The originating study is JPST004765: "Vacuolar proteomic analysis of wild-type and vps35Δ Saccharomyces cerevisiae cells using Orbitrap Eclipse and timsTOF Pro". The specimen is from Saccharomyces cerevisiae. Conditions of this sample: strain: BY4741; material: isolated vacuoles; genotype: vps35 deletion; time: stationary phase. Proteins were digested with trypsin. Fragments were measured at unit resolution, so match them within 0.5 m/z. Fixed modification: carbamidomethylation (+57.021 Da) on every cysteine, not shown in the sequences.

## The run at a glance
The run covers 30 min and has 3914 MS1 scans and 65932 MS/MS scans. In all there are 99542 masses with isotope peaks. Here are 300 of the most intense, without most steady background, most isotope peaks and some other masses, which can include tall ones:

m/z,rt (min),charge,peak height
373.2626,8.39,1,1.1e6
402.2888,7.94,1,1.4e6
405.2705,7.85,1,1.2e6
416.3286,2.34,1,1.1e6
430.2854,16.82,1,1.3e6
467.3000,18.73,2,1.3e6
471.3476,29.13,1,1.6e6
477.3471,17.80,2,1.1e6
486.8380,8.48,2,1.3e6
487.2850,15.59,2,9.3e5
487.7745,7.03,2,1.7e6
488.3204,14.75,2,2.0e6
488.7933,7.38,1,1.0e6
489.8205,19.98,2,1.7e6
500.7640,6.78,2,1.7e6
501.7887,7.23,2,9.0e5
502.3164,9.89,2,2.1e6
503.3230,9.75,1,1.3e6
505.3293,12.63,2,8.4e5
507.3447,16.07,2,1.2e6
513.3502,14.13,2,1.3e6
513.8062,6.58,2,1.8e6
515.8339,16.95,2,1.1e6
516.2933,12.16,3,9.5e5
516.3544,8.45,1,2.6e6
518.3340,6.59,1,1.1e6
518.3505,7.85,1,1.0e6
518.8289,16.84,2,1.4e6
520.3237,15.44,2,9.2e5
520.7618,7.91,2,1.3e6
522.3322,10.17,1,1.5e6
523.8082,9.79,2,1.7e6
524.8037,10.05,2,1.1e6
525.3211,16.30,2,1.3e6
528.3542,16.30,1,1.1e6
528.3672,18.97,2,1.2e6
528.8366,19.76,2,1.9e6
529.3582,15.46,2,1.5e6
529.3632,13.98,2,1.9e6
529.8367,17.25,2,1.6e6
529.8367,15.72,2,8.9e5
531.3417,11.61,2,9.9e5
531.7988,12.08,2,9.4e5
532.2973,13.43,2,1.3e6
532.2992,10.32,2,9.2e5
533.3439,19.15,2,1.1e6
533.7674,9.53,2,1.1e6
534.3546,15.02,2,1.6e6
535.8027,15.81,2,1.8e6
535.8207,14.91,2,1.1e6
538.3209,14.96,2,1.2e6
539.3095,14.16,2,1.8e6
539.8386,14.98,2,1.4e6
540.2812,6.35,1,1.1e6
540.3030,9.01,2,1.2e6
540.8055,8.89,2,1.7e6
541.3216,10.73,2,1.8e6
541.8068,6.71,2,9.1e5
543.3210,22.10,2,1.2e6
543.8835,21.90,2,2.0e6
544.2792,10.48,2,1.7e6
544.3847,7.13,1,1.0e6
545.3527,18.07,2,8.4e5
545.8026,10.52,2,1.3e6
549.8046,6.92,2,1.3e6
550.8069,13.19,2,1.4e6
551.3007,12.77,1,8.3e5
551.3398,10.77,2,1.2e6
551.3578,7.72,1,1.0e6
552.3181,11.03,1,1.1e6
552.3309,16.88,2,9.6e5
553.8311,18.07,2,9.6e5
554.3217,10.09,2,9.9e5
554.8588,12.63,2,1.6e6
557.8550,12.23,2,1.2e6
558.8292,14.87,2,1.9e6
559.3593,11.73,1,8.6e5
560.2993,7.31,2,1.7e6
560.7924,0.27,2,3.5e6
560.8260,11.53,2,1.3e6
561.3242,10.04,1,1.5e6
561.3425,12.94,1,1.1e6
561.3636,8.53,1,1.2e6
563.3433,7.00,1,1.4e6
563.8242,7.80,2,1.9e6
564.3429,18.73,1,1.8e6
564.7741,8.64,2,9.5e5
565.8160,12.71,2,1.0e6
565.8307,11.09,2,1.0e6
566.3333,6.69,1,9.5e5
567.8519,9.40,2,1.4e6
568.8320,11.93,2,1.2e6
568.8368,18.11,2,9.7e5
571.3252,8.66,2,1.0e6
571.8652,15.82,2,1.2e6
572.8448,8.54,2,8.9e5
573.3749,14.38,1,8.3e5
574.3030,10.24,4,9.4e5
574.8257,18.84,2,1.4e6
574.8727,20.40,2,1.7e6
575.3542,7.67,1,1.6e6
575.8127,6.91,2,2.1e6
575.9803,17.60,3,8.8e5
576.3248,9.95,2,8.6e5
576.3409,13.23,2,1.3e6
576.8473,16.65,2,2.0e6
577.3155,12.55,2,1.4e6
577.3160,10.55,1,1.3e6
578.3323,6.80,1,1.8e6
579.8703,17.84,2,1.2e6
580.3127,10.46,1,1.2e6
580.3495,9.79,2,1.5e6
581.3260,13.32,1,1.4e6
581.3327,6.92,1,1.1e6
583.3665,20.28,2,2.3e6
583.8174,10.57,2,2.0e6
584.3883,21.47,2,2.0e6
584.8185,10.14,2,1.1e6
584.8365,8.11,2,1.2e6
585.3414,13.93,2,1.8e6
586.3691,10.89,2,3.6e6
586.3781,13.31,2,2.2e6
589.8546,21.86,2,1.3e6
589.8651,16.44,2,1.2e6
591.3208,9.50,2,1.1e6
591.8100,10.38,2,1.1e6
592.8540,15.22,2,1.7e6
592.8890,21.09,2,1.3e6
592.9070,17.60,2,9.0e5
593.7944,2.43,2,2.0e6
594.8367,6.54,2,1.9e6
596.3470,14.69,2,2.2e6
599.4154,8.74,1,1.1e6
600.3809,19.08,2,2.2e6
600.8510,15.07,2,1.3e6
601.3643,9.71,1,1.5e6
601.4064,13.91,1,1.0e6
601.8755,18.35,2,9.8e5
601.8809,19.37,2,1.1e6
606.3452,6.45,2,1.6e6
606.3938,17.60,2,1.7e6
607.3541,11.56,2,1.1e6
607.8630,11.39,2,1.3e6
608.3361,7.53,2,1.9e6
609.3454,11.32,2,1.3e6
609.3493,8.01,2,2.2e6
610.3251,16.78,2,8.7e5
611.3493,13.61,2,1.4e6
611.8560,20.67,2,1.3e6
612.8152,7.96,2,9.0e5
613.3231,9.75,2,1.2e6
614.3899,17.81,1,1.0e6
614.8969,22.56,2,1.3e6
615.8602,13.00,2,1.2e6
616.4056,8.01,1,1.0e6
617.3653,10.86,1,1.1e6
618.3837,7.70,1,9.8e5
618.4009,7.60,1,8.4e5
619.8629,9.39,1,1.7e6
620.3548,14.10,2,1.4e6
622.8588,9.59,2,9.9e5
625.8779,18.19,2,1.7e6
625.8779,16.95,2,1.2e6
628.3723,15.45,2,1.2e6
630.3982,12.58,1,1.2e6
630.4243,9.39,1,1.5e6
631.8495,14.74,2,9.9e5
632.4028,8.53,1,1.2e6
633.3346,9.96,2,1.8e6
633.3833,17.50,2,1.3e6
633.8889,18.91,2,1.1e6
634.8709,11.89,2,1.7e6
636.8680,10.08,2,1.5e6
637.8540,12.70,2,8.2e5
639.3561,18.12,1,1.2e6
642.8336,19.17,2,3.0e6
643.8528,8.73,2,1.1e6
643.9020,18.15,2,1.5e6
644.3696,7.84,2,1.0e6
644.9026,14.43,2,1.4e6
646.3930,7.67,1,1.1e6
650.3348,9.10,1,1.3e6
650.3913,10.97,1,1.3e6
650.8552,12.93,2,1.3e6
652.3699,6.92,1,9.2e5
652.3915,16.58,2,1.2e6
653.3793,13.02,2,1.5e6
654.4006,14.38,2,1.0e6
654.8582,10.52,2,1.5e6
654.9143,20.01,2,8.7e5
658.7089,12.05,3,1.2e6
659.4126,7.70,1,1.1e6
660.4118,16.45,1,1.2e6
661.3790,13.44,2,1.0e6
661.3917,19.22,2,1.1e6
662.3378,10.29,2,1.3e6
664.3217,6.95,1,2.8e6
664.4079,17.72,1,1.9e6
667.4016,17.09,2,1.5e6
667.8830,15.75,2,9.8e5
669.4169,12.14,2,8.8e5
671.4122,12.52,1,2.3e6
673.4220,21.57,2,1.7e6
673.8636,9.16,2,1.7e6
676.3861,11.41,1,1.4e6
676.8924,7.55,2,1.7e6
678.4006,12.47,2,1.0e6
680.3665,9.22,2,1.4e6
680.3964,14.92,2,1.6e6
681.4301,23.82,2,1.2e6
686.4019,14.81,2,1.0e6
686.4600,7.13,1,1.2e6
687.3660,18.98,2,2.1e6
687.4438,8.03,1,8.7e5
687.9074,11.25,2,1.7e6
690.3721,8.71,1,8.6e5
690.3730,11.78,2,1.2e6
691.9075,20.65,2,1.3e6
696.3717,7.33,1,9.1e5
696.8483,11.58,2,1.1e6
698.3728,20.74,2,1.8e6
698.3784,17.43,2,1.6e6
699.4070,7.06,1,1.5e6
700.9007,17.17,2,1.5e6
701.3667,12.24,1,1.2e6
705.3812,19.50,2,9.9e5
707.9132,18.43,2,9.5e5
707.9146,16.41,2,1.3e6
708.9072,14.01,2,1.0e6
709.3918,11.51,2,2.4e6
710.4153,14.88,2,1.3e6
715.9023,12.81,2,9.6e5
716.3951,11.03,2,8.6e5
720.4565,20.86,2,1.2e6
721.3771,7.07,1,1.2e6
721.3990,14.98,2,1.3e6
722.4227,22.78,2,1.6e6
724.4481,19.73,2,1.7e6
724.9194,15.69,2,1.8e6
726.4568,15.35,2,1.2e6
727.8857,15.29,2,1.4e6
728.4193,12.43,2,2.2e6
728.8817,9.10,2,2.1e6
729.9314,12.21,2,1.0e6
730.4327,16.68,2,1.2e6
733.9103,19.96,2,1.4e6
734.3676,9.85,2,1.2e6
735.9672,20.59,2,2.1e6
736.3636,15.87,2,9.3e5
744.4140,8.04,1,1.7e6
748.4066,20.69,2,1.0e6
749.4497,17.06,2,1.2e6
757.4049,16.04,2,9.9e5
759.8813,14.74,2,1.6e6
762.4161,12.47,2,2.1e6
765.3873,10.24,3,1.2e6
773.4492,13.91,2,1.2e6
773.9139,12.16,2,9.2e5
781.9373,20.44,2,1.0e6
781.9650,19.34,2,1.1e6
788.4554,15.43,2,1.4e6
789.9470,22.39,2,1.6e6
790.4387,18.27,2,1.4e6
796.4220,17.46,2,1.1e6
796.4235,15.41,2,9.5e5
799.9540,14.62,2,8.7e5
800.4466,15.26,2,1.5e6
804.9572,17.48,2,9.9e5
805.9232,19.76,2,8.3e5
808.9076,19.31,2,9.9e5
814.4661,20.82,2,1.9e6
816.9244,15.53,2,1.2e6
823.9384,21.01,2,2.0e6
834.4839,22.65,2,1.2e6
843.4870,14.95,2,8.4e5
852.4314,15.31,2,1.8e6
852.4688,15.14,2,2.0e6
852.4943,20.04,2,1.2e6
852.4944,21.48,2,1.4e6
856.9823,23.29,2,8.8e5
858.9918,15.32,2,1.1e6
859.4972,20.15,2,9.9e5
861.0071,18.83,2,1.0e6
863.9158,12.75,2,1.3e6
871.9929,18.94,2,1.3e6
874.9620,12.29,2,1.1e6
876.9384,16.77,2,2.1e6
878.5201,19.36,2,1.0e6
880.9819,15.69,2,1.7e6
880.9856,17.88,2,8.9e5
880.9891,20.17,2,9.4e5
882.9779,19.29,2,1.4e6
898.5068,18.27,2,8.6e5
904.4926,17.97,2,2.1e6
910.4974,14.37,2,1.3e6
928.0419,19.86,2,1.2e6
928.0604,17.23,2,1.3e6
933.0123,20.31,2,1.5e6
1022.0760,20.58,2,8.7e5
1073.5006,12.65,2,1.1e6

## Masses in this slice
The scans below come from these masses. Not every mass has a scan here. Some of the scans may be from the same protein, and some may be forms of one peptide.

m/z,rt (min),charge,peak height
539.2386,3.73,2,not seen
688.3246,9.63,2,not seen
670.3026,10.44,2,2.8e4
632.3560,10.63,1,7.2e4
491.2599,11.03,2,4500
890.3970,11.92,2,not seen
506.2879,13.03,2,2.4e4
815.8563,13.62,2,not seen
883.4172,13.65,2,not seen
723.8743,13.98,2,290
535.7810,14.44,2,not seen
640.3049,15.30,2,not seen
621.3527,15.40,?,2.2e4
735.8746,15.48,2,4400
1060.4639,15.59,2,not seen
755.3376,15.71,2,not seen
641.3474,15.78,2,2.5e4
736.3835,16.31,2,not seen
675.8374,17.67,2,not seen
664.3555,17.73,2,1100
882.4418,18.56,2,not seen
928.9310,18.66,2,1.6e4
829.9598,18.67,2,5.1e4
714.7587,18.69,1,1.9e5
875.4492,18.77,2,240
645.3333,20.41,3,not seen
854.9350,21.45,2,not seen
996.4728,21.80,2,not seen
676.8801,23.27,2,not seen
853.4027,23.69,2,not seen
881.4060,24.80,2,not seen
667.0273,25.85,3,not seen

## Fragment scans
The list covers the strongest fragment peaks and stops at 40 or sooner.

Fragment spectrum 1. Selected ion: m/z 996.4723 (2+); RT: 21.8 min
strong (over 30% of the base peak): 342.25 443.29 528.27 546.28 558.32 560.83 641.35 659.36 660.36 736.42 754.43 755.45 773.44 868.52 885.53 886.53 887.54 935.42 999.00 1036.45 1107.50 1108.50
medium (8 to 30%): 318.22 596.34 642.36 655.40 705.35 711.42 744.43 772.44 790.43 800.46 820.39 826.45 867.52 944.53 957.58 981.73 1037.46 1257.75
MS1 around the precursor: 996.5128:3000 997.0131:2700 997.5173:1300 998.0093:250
Peptide: TISEDLLIATDDWDQEK, secure
Protein: Transcription initiation factor TFIID subunit 1 (TAF1, P46677)
Fragment matches: y5+ 705.35 | y6+ 820.39 | y7+ 935.42 | y8+ 1036.45 | y9+ 1107.50 | b5+ 546.28 | b6+ 659.36 | b7+ 772.44 | b8+ 885.53 | b5-H2O+ 528.27 | b6-H2O+ 641.35 | b7-H2O+ 754.43 | b8-H2O+ 867.52 | a7+ 744.43 | b6-H2O+ M+1 642.36 | b7-H2O+ M+1 755.45 | b8+ M+1 886.53 | y8+ M+1 1037.46

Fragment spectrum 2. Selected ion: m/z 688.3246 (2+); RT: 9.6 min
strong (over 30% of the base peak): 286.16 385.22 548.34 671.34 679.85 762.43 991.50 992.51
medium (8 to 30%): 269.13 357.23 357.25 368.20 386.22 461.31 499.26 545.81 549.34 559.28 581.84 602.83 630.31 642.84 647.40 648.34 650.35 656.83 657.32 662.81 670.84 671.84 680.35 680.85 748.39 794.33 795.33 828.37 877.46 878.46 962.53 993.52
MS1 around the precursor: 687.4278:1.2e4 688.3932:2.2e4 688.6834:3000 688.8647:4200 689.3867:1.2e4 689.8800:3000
Peptide: GNNVNDDVSSNLK, secure
Protein: Bromodomain-containing factor 1 (BDF1, P35817)
Fragment matches: y4+ 461.31 | y5+ 548.34 | y6+ 647.40 | y7+ 762.43 | y8+ 877.46 | y9+ 991.50 | y10++ 545.81 | y11++ 602.83 | b3+ 286.16 | b4+ 385.22 | b5+ 499.26 | b8+ 828.37 | b3-NH3+ 269.13 | b4-NH3+ 368.20 | a4+ or y3-NH3+ 357.23 | b4+ M+1 386.22 | y5+ M+1 549.34 | y9+ M+1 992.51

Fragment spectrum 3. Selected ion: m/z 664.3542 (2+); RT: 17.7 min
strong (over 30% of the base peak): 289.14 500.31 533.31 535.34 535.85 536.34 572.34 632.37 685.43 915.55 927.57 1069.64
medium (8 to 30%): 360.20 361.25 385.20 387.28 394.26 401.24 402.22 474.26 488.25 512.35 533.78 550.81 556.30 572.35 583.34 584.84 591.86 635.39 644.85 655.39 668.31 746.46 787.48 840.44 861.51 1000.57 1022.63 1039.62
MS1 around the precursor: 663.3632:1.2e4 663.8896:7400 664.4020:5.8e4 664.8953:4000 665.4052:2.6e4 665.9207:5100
Peptide: CQILQLPNVDK, secure
Protein: Protein translocation protein SEC63 (SEC63, P14906)
Fragment matches: y3+ 361.25 | y5+ 572.34 | y6+ 685.43 | y9+ 1039.62 | y10++ 584.84 | b2+ 289.14 | b3+ 402.22 | y9-NH3+ 1022.63 | b3-NH3+ 385.20 | precursor-H2O++ 655.39

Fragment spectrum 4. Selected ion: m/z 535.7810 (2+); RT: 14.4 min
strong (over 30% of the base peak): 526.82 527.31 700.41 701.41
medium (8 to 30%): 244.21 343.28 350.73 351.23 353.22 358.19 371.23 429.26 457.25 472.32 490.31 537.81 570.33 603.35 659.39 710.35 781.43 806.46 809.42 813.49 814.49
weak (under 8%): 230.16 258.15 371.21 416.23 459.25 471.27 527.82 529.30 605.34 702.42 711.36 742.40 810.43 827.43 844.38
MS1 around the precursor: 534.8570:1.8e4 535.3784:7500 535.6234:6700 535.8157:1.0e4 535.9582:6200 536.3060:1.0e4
Peptide: QELPMEVPK, secure
Protein: Bromodomain-containing factor 1 (BDF1, P35817)
Fragment matches: y2+ 244.21 | y4+ 472.32 | y5+ 603.35 | y6+ 700.41 | y6++ 350.73 | y7+ 813.49 | b2+ 258.15 | b3+ 371.23 | b7+ 827.43 | b3-H2O+ 353.22 | b6-H2O+ 710.35 | b7-H2O+ 809.42 | a2+ 230.16 | y3+ or a3+ 343.28 | precursor-H2O++ 526.82 | y6+ M+1 701.41 | y7+ M+1 814.49

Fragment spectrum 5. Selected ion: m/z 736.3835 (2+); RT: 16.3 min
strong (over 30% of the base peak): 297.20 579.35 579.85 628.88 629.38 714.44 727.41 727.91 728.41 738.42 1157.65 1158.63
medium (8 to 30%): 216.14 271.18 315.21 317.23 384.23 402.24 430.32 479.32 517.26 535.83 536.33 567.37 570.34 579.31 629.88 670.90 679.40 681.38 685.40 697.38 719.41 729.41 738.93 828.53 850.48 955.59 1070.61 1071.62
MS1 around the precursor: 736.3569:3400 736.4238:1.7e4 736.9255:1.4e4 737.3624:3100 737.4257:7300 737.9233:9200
Peptide: NTVSN(deam)GALFHIAAR, secure
Protein: Mannan endo-1,6-alpha-mannosidase DCW1 (DCW1, P36091)
Fragment matches: y3+ 317.23 | y4+ 430.32 | y5+ 567.37 | y6+ 714.44 | y9+ 955.59 | y10+ 1070.61 | y10++ 535.83 | y11+ 1157.65 | y11++ 579.35 | y12++ 628.88 | y13++ 679.40 | b2+ 216.14 | b3+ 315.21 | b4+ 402.24 | b5+ 517.26 | y6-NH3+ 697.38 | b3-H2O+ 297.20 | b4-H2O+ 384.23 | precursor-H2O++ 727.41 | y10+ M+1 1071.62 | y11+ M+1 1158.63

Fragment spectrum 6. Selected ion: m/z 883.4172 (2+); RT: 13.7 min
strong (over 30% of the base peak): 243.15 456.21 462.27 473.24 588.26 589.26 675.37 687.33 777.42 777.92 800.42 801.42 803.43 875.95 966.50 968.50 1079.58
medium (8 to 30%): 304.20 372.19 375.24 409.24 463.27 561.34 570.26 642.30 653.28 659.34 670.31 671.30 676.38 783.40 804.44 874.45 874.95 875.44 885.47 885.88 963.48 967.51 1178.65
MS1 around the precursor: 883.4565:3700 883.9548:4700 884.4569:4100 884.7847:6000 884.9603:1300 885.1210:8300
Peptide: NQETDVIYQNVSAER, secure
Protein: Glucose-6-phosphate 1-epimerase (YMR099C, Q03161)
Fragment matches: y2+ 304.20 | y3+ 375.24 | y4+ 462.27 | y5+ 561.34 | y6+ 675.37 | y7+ 803.43 | y8+ 966.50 | y9+ 1079.58 | y10+ 1178.65 | b2+ 243.15 | b3+ 372.19 | b4+ 473.24 | b5+ 588.26 | b6+ 687.33 | b7+ 800.42 | b8+ 963.48 | b4-NH3+ 456.21 | b5-H2O+ 570.26 | b6-NH3+ 670.31 | b7-NH3+ 783.40 | a6+ 659.34 | precursor-H2O++ 874.45 | y4+ M+1 463.27 | y6+ M+1 676.38 | y7+ M+1 804.44 | y8+ M+1 967.51

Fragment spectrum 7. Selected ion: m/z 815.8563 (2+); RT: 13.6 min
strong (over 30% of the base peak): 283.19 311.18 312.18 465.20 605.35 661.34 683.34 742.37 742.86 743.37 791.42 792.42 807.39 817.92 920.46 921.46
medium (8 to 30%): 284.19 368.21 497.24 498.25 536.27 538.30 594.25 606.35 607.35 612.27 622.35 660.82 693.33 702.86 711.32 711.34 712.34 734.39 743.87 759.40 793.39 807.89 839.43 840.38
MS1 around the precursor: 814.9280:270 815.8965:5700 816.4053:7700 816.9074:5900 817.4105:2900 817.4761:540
Peptide: FYGEDVEGESELEK, secure
Protein: Nuclear GTP-binding protein NUG1 (NUG1, P40010)
Fragment matches: y5+ 605.35 | y6+ 734.39 | y7+ 791.42 | y8+ 920.46 | y12++ 660.82 | y13++ 742.37 | b2+ 311.18 | b3+ 368.21 | b4+ 497.24 | b5+ 612.27 | b6+ 711.34 | b7+ 840.38 | b5-H2O+ 594.25 | b6-H2O+ 693.33 | a2+ 283.19 | a6+ 683.34 | y7+ M+1 792.42 | y8+ M+1 921.46

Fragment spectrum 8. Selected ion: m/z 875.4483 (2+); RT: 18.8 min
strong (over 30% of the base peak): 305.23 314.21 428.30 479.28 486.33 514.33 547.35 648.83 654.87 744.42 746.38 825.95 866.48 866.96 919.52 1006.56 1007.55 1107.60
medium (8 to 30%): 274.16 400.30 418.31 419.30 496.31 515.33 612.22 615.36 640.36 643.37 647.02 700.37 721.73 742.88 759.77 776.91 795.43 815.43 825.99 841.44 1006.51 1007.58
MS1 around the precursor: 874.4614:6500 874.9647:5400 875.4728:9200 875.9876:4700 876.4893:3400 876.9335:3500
Peptide: VVDISETSCIVELSAK, secure
Protein: Acetolactate synthase small subunit, mitochondrial (ILV6, P25605)
Fragment matches: y3+ 305.23 | y4+ 418.31 | y5+ 547.35 | y8+ 919.52 | y9+ 1006.56 | y10+ 1107.60 | y15++ 825.95 | b3+ 314.21 | b5+ 514.33 | b6+ 643.37 | b7+ 744.42 | y4-H2O+ 400.30 | b5-H2O+ 496.31 | a5+ 486.33 | a6+ 615.36 | precursor-H2O++ 866.48

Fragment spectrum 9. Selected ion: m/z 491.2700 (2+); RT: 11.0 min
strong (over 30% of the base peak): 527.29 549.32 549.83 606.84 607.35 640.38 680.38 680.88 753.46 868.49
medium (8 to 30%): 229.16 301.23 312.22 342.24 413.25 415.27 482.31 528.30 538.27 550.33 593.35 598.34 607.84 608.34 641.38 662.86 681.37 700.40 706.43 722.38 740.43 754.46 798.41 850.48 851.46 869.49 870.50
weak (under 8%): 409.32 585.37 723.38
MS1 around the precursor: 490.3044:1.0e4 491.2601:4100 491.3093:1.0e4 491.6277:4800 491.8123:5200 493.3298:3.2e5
Peptide: LDLINHEK, secure
Protein: Transcription initiation factor TFIID subunit 1 (TAF1, P46677)
Fragment matches: y3+ 413.25 | y4+ 527.29 | y5+ 640.38 | y6+ 753.46 | y7+ 868.49 | b2+ 229.16 | b3+ 342.24 | b6+ 706.43 | y7-H2O+ 850.48 | y7-NH3+ 851.46 | b7-H2O++ 409.32 | precursor-H2O++ 482.31 | y4+ M+1 528.30 | y5+ M+1 641.38 | y6+ M+1 754.46 | y7+ M+1 869.49

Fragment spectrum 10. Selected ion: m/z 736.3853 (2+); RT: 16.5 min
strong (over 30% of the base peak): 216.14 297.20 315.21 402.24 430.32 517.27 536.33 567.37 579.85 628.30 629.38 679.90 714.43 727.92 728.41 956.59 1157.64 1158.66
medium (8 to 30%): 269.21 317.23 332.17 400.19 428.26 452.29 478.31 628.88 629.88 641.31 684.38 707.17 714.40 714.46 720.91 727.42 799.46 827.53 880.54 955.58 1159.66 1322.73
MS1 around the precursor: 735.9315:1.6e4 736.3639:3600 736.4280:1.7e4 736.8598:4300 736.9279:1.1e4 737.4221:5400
Same precursor as scan 5 and at about the same time. Recurring here: that scan's b5+, y3+, y4+, y5+, y6+, y9+, y11+ and y12++.
Peptide: NTVSN(deam)GALFHIAAR, secure
Protein: Mannan endo-1,6-alpha-mannosidase DCW1 (DCW1, P36091)
Fragment matches: y3+ 317.23 | y4+ 430.32 | y5+ 567.37 | y6+ 714.43 | y7+ 827.53 | y9+ 955.58 | y9++ 478.31 | y11+ 1157.64 | y12++ 628.88 | b2+ 216.14 | b3+ 315.21 | b4+ 402.24 | b5+ 517.27 | y8-H2O+ 880.54 | b3-H2O+ 297.20 | b7-NH3+ 628.30 | precursor-H2O++ 727.42 | y11+ M+1 1158.66

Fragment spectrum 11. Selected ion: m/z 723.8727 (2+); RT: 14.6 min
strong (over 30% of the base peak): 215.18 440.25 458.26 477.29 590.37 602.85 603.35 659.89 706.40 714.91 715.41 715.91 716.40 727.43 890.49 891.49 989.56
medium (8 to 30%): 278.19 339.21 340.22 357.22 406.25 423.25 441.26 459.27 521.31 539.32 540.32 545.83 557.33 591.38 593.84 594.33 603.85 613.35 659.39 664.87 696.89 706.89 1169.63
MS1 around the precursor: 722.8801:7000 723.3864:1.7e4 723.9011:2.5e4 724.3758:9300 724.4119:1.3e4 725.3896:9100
Peptide: EINTVYHLAQMK, secure
Protein: Nuclear membrane organization protein APQ12 (APQ12, P40532)
Fragment matches: y2+ 278.19 | y3+ 406.25 | y4+ 477.29 | y5+ 590.37 | y6+ 727.43 | y7+ 890.49 | y8+ 989.56 | y9++ 545.83 | y10++ 602.85 | y11++ 659.39 | b3+ 357.22 | b4+ 458.26 | b5+ 557.33 | b9++ 521.31 | b10+ 1169.63 | y10-H2O++ 593.84 | b3-H2O+ 339.21 | b4-H2O+ 440.25 | b5-H2O+ 539.32 | a2+ 215.18 | precursor-H2O++ 714.91 | y5+ M+1 591.38

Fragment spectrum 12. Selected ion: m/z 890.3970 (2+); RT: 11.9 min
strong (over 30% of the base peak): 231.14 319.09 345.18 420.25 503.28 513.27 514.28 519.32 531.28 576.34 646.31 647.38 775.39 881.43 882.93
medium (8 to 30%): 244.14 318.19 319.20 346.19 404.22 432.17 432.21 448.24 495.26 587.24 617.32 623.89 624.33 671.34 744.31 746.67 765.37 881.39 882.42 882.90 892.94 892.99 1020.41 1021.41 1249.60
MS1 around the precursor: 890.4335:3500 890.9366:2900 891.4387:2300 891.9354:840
Peptide: TENSVDN(deam)GSDLAGVTDGK, favoured
Protein: Transcription initiation factor TFIID subunit 1 (TAF1, P46677), if the peptide is right
Fragment matches: y3+ 319.09 | y4+ 420.25 | y5+ 519.32 | y6+ 576.34 | y7+ 647.38 | y13+ 1249.60 | y16++ 775.39 | b2+ 231.14 | b3+ 345.18 | b4+ 432.21 | b5+ 531.28 | b6+ 646.31 | b10+ 1020.41 | b5-H2O+ 513.27 | b7-NH3+ 744.31 | a4+ 404.22 | a5+ 503.28 | precursor-H2O++ 881.43 | b5-H2O+ M+1 514.28

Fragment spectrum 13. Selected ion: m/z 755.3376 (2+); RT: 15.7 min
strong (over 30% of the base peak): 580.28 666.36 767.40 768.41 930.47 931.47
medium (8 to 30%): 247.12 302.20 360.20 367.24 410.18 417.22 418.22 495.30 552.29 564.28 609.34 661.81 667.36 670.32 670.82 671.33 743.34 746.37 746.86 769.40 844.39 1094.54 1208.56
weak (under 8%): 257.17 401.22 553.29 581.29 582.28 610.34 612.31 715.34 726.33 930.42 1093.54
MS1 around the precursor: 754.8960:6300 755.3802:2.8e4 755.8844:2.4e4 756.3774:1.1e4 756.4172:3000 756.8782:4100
Peptide: GLMDYYTGNQYGK, secure
Protein: Mannan endo-1,6-alpha-mannosidase DCW1 (DCW1, P36091)
Fragment matches: y3+ 367.24 | y4+ 495.30 | y5+ 609.34 | y6+ 666.36 | y7+ 767.40 | y8+ 930.47 | y9+ 1093.54 | y10+ 1208.56 | y11++ 670.32 | b3+ 302.20 | b4+ 417.22 | b5+ 580.28 | b6+ 743.34 | b7+ 844.39 | b6-NH3+ 726.33 | a5+ 552.29 | a6+ 715.34 | precursor-H2O++ 746.37 | b5+ M+1 581.29 | y6+ M+1 667.36 | y7+ M+1 768.41

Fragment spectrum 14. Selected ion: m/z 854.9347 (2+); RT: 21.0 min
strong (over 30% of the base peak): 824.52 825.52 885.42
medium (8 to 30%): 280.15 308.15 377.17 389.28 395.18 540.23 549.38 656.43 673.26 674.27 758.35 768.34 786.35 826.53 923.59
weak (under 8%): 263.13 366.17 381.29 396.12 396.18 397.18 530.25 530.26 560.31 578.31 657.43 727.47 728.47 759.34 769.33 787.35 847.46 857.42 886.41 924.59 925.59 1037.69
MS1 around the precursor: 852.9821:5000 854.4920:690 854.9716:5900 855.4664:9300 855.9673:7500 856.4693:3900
Peptide: CFSYDLVPAPAVIEK, secure
Protein: Cytochrome c oxidase subunit 6, mitochondrial (COX6, P00427)
Fragment matches: y3+ 389.28 | y6+ 656.43 | y7+ 727.47 | y8+ 824.52 | y9+ 923.59 | b2+ 308.15 | b3+ 395.18 | b5+ 673.26 | b6+ 786.35 | b7+ 885.42 | b3-H2O+ 377.17 | b4-H2O+ 540.23 | b6-H2O+ 768.34 | a2+ 280.15 | a4+ 530.25 | a6+ 758.35 | a7+ 857.42 | y6+ M+1 657.43 | b5+ M+1 674.27 | b6+ M+1 787.35 | y8+ M+1 825.52 | b7+ M+1 886.41 | y9+ M+1 924.59

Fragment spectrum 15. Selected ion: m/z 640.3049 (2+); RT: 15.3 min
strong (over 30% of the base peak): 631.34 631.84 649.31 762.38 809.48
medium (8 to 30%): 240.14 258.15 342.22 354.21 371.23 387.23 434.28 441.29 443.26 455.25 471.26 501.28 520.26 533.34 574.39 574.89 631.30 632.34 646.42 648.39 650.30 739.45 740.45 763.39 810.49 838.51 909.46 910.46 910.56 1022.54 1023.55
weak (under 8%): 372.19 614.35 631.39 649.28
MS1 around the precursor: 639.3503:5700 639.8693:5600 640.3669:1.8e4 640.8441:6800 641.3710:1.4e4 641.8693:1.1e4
Peptide: QELFLEDEEK, secure
Protein: ATPase histone chaperone YTA7 (YTA7, P40340)
Fragment matches: y4+ 520.26 | y5+ 649.31 | y6+ 762.38 | y7+ 909.46 | y7++ 455.25 | y8+ 1022.54 | b2+ 258.15 | b3+ 371.23 | y3-H2O+ 387.23 | b2-H2O+ 240.14 | b3-NH3+ 354.21 | b4-NH3+ 501.28 | b5-NH3+ 614.35 | y5+ M+1 650.30 | y6+ M+1 763.39 | y7+ M+1 910.46 | y8+ M+1 1023.55

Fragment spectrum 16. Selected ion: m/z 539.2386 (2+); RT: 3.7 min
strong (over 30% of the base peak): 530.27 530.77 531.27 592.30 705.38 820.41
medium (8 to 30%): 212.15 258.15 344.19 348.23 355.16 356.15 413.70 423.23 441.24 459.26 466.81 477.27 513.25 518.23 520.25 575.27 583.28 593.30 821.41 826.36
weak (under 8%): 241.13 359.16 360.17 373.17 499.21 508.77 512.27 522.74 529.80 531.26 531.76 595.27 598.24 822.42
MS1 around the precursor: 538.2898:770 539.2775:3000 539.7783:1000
Peptide: QEDLDENSK, secure
Protein: Bromodomain-containing factor 1 (BDF1, P35817)
Fragment matches: y3+ 348.23 | y4+ 477.27 | y5+ 592.30 | y6+ 705.38 | y7+ 820.41 | b2+ 258.15 | b3+ 373.17 | y4-H2O+ 459.26 | y5-NH3+ 575.27 | y6-H2O++ 344.19 | b2-NH3+ 241.13 | b3-H2O+ 355.16 | b3-NH3+ 356.15 | b5-H2O+ 583.28 | b7-H2O+ 826.36 | precursor-H2O++ 530.27 | y5+ M+1 593.30 | y7+ M+1 821.41

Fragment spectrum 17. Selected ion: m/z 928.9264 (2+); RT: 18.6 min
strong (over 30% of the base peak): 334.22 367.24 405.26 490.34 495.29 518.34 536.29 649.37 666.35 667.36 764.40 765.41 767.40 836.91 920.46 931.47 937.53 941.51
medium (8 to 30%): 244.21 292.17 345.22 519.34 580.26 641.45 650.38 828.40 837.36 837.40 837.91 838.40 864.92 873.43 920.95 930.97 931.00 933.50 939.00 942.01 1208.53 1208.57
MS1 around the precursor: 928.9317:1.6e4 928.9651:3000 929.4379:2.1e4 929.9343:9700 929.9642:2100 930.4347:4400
Against scan 13, this peptide measures about 347.18 Da heavier. Shared peaks include scan 13's y3+, y4+, y6+, y7+ and y10+. Shifted by that mass: scan 13's b3+ to 649.37 (b6+ here), b4+ to 764.40 (b7+ here).
Peptide: IAYGLMDYYTGNQYGK, secure
Protein: Mannan endo-1,6-alpha-mannosidase DCW1 (DCW1, P36091)
Fragment matches: y3+ 367.24 | y4+ 495.29 | y6+ 666.35 | y7+ 767.40 | y10+ 1208.57 | y14++ 836.91 | b4+ 405.26 | b5+ 518.34 | b6+ 649.37 | b7+ 764.40 | a5+ 490.34 | b5+ M+1 519.34 | y6+ M+1 667.36 | b7+ M+1 765.41

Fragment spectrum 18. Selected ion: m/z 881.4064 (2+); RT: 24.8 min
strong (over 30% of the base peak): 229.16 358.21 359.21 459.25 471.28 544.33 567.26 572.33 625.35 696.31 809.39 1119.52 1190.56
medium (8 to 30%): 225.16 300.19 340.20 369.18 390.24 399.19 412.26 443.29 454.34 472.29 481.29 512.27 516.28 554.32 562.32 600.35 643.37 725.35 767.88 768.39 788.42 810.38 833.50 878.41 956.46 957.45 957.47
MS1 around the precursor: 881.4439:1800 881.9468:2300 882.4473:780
Peptide: LDELTAYFIECMEK, secure
Protein: Putative glucokinase-2 (EMI2, Q04409)
Fragment matches: y4+ 567.26 | y5+ 696.31 | y6+ 809.39 | y7+ 956.46 | y8+ 1119.52 | y9+ 1190.56 | b2+ 229.16 | b3+ 358.21 | b4+ 471.28 | b5+ 572.33 | b6+ 643.37 | y3-NH3+ 390.24 | b3-H2O+ 340.20 | b5-H2O+ 554.32 | b6-H2O+ 625.35 | b7-H2O+ 788.42 | a4+ 443.29 | a5+ 544.33 | b4+ M+1 472.29 | y6+ M+1 810.38

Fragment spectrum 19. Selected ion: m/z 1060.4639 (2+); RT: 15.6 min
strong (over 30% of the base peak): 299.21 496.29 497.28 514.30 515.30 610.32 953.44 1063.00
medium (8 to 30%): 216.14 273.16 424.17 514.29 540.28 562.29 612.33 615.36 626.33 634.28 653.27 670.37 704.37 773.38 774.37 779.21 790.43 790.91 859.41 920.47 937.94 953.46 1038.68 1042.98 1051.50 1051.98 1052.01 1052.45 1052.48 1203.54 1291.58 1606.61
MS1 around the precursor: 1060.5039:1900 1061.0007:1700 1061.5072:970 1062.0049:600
Peptide: SQGLQFQEDNEAYNFDSK, probable
Protein: Transcription initiation factor TFIID subunit 1 (TAF1, P46677)
Fragment matches: y4+ 496.29 | y5+ 610.32 | y6+ 773.38 | y13+ 1606.61 | b2+ 216.14 | b3+ 273.16 | b5+ 514.30 | b5-NH3+ 497.28 | precursor-H2O++ 1051.50

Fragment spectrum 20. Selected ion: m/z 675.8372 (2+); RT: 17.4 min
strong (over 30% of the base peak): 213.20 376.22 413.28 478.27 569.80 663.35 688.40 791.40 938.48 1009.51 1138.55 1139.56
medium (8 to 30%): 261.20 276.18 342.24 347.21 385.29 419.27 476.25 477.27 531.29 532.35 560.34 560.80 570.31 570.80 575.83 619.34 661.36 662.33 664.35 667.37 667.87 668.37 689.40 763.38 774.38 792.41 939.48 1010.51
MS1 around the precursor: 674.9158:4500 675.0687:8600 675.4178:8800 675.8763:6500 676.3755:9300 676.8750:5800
Peptide: LVEAFQWTDKN, secure
Protein: Peroxiredoxin TSA1 (TSA1, P34760)
Fragment matches: y2+ 261.20 | y3+ 376.22 | y4+ 477.27 | y5+ 663.35 | y6+ 791.40 | y7+ 938.48 | y8+ 1009.51 | y9+ 1138.55 | y9++ 569.80 | y10++ 619.34 | b2+ 213.20 | b3+ 342.24 | b4+ 413.28 | b5+ 560.34 | b6+ 688.40 | y6-NH3+ 774.38 | y9-H2O++ 560.80 | a4+ 385.29 | y5+ M+1 664.35 | b6+ M+1 689.40 | y6+ M+1 792.41 | y7+ M+1 939.48 | y8+ M+1 1010.51 | y9+ M+1 1139.56

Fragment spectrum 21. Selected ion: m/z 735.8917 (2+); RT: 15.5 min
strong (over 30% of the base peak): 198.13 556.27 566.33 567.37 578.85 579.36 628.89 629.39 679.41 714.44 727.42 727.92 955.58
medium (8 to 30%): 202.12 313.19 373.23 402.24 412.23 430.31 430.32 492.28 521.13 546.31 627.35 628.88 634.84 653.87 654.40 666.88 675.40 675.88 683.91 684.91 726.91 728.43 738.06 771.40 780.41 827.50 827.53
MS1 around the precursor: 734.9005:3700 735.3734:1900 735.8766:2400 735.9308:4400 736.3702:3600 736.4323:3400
Against scan 5, the neutral mass is about 0.98 Da lighter. Shared peaks include scan 5's b4+, y4+, y5+, y6+, y9+ and y11++.
Peptide: NTVSNGALFHIAAR, secure
Protein: Mannan endo-1,6-alpha-mannosidase DCW1 (DCW1, P36091)
Fragment matches: y4+ 430.32 | y5+ 567.37 | y6+ 714.44 | y7+ 827.53 | y9+ 955.58 | y11++ 578.85 | b4+ 402.24 | y4-H2O+ 412.23 | b2-H2O+ 198.13 | b6-NH3+ 556.27 | b7-NH3+ 627.35 | precursor-H2O++ 726.91

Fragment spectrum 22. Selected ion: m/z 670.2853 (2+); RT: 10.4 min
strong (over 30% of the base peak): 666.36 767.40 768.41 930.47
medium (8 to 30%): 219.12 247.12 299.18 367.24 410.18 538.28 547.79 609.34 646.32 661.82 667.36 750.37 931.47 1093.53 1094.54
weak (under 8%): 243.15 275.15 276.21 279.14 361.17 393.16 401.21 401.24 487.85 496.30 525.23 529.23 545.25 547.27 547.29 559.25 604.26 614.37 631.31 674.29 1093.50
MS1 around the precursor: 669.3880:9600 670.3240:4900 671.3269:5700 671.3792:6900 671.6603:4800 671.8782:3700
Against scan 13, this peptide measures about 170.10 Da lighter. The peaks in common include that scan's y3+, y5+, y6+, y7+, y8+ and y9+. Shifted by that mass: that scan's b4+ to 247.12 (b2+ here), b5+ to 410.18 (b3+ here), b7+ to 674.29 (b5+ here).
Peptide: MDYYTGNQYGK, secure
Protein: Mannan endo-1,6-alpha-mannosidase DCW1 (DCW1, P36091)
Fragment matches: y3+ 367.24 | y5+ 609.34 | y6+ 666.36 | y7+ 767.40 | y8+ 930.47 | y9+ 1093.53 | y9++ 547.29 | b2+ 247.12 | b3+ 410.18 | b5+ 674.29 | y7-NH3+ 750.37 | y9-H2O++ 538.28 | b3-NH3+ 393.16 | a2+ 219.12 | a4+ 545.25 | a5+ 646.32 | y6+ M+1 667.36 | y7+ M+1 768.41 | y8+ M+1 931.47

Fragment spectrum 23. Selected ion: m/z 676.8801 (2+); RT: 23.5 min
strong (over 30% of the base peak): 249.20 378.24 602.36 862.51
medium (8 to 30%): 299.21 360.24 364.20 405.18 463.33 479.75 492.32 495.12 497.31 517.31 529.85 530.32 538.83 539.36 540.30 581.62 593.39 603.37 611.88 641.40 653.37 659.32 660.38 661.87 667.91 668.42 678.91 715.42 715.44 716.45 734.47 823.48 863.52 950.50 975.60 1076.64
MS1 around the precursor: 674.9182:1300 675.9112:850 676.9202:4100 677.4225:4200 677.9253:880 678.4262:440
Peptide: IYTLFINALER, secure
Protein: Nuclear membrane organization protein APQ12 (APQ12, P40532)
Fragment matches: y5+ 602.36 | y6+ 715.44 | y7+ 862.51 | y8+ 975.60 | y9+ 1076.64 | y9++ 538.83 | b3+ 378.24 | b3-H2O+ 360.24 | a2+ 249.20 | a4+ 463.33 | precursor-H2O++ 667.91 | y5+ M+1 603.37 | y6+ M+1 716.45 | y7+ M+1 863.52

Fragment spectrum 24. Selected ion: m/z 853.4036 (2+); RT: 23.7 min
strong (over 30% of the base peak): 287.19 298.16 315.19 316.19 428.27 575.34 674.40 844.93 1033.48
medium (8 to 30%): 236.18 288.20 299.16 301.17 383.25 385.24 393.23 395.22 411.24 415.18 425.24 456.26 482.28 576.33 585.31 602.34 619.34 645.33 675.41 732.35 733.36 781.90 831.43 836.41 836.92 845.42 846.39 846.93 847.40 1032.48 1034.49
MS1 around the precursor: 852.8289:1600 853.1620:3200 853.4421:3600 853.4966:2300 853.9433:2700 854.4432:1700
Peptide: WQIFVWNSGYDYK, secure
Protein: Mannan endo-1,6-alpha-mannosidase DCW1 (DCW1, P36091)
Fragment matches: y3+ 425.24 | y5+ 645.33 | y6+ 732.35 | y7+ 846.39 | y8+ 1032.48 | b2+ 315.19 | b3+ 428.27 | b4+ 575.34 | b5+ 674.40 | b2-NH3+ 298.16 | b3-NH3+ 411.24 | a2+ 287.19 | b4+ M+1 576.33 | b5+ M+1 675.41

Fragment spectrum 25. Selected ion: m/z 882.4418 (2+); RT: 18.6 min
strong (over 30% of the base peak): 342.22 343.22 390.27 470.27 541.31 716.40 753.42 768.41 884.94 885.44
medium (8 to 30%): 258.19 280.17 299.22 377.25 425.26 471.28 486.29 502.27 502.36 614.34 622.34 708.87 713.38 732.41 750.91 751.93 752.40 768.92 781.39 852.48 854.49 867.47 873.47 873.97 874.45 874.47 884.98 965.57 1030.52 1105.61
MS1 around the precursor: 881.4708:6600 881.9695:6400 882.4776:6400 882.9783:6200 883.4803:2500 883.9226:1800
Peptide: NNIQAEELVEFSSGVK, secure
Protein: ATP synthase subunit alpha, mitochondrial (ATP1, P07251)
Fragment matches: y4+ 390.27 | y7+ 753.42 | y8+ 852.48 | y9+ 965.57 | y14++ 768.41 | b3+ 342.22 | b4+ 470.27 | b5+ 541.31 | b7-H2O+ 781.39 | precursor-H2O++ 873.47 | b4+ M+1 471.28

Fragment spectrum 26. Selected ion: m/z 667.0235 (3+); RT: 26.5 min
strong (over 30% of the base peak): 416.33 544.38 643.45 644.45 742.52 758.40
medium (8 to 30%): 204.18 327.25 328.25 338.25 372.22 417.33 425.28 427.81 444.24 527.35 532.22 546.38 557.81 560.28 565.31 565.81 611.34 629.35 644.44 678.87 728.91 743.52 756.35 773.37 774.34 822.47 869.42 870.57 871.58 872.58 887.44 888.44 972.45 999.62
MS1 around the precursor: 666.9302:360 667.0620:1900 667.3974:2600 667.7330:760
Peptide: NTNKIAQDEVQDKVLQR, probable
Protein: Uncharacterized protein YOL131W (YOL131W, Q08270)
Fragment matches: y3+ 416.33 | y5+ 643.45 | y6+ 758.40 | y16+++ 629.35 | b12++ 678.87 | y7-NH3+ 869.42 | a7+ or b13++ 742.52 | y3+ M+1 417.33 | y5+ M+1 644.44

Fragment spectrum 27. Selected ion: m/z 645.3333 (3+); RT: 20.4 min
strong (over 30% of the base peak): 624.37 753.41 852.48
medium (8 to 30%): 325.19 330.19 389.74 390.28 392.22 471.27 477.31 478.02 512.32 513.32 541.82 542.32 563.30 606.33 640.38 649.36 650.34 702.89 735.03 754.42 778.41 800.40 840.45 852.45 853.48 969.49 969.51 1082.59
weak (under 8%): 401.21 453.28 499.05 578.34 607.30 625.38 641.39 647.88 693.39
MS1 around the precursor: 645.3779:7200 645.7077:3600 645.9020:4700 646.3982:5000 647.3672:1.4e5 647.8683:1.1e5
Relative to scan 25, this peptide measures about 170.11 Da heavier. Shared peaks include scan 25's y4+, y7+ and y8+. Shifted by that mass: scan 25's b3+ to 512.32 (b5+ here), b4+ to 640.38 (b6+ here).
Peptide: GLNNIQAEELVEFSSGVK, secure
Protein: ATP synthase subunit alpha, mitochondrial (ATP1, P07251)
Fragment matches: y4+ 390.28 | y5+ 477.31 | y6+ 624.37 | y7+ 753.41 | y8+ 852.48 | y12++ 647.88 | b5+ 512.32 | b6+ 640.38 | b8+ 840.45 | b9+ 969.49 | b10+ 1082.59 | b10++ 541.82 | y6-H2O+ 606.33 | y13-H2O++ 702.89 | b7-H2O+ 693.39 | b5+ M+1 513.32 | y6+ M+1 625.38 | y7+ M+1 754.42 | y8+ M+1 853.48

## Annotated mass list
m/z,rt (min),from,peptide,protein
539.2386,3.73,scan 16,QEDLDENSK,BDF1
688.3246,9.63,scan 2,GNNVNDDVSSNLK,BDF1
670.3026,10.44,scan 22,MDYYTGNQYGK,DCW1
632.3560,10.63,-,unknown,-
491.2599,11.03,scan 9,LDLINHEK,TAF1
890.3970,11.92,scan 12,TENSVDN(deam)GSDLAGVTDGK (uncertain),"TAF1, if the peptide is right"
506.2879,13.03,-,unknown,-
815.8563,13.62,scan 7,FYGEDVEGESELEK,NUG1
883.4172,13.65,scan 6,NQETDVIYQNVSAER,YMR099C
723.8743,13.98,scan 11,EINTVYHLAQMK,APQ12
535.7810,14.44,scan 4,QELPMEVPK,BDF1
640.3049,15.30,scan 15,QELFLEDEEK,YTA7
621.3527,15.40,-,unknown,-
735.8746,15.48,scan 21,NTVSNGALFHIAAR,DCW1
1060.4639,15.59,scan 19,SQGLQFQEDNEAYNFDSK,TAF1
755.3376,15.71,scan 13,GLMDYYTGNQYGK,DCW1
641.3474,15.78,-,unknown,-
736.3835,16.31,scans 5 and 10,NTVSN(deam)GALFHIAAR,DCW1
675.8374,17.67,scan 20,LVEAFQWTDKN,TSA1
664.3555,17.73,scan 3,CQILQLPNVDK,SEC63
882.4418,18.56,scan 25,NNIQAEELVEFSSGVK,ATP1
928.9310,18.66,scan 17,IAYGLMDYYTGNQYGK,DCW1
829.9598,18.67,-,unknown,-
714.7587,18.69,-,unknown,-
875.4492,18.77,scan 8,VVDISETSCIVELSAK,ILV6
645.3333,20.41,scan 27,GLNNIQAEELVEFSSGVK,ATP1
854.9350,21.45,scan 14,CFSYDLVPAPAVIEK,COX6
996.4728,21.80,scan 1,TISEDLLIATDDWDQEK,TAF1
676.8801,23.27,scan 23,IYTLFINALER,APQ12
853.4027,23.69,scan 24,WQIFVWNSGYDYK,DCW1
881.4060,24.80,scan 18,LDELTAYFIECMEK,EMI2
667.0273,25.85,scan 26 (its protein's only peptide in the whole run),NTNKIAQDEVQDKVLQR,YOL131W (rests on one peptide)

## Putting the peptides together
- Scans 1, 9 and 19: 3 peptides of Transcription initiation factor TFIID subunit 1 (TAF1, P46677). These scans cover residues 199-206, 321-337 and 766-783 of its 1066 residues. Scan 12 may belong here too.
- Scans 2, 4 and 16: 3 peptides of Bromodomain-containing factor 1 (BDF1, P35817). These scans cover residues 15-27 and 112-129 of its 686 residues.
- Scans 5, 10, 13, 17, 21, 22 and 24: 5 peptides of Mannan endo-1,6-alpha-mannosidase DCW1 (DCW1, P36091). These scans cover residues 39-54 and 170-196 of its 449 residues.
- Scans 11 and 23: 2 peptides of Nuclear membrane organization protein APQ12 (APQ12, P40532). These scans cover residues 110-132 of its 138 residues.
- Scans 25 and 27: 2 peptides of ATP synthase subunit alpha, mitochondrial (ATP1, P07251). These scans cover residues 80-97 of its 545 residues.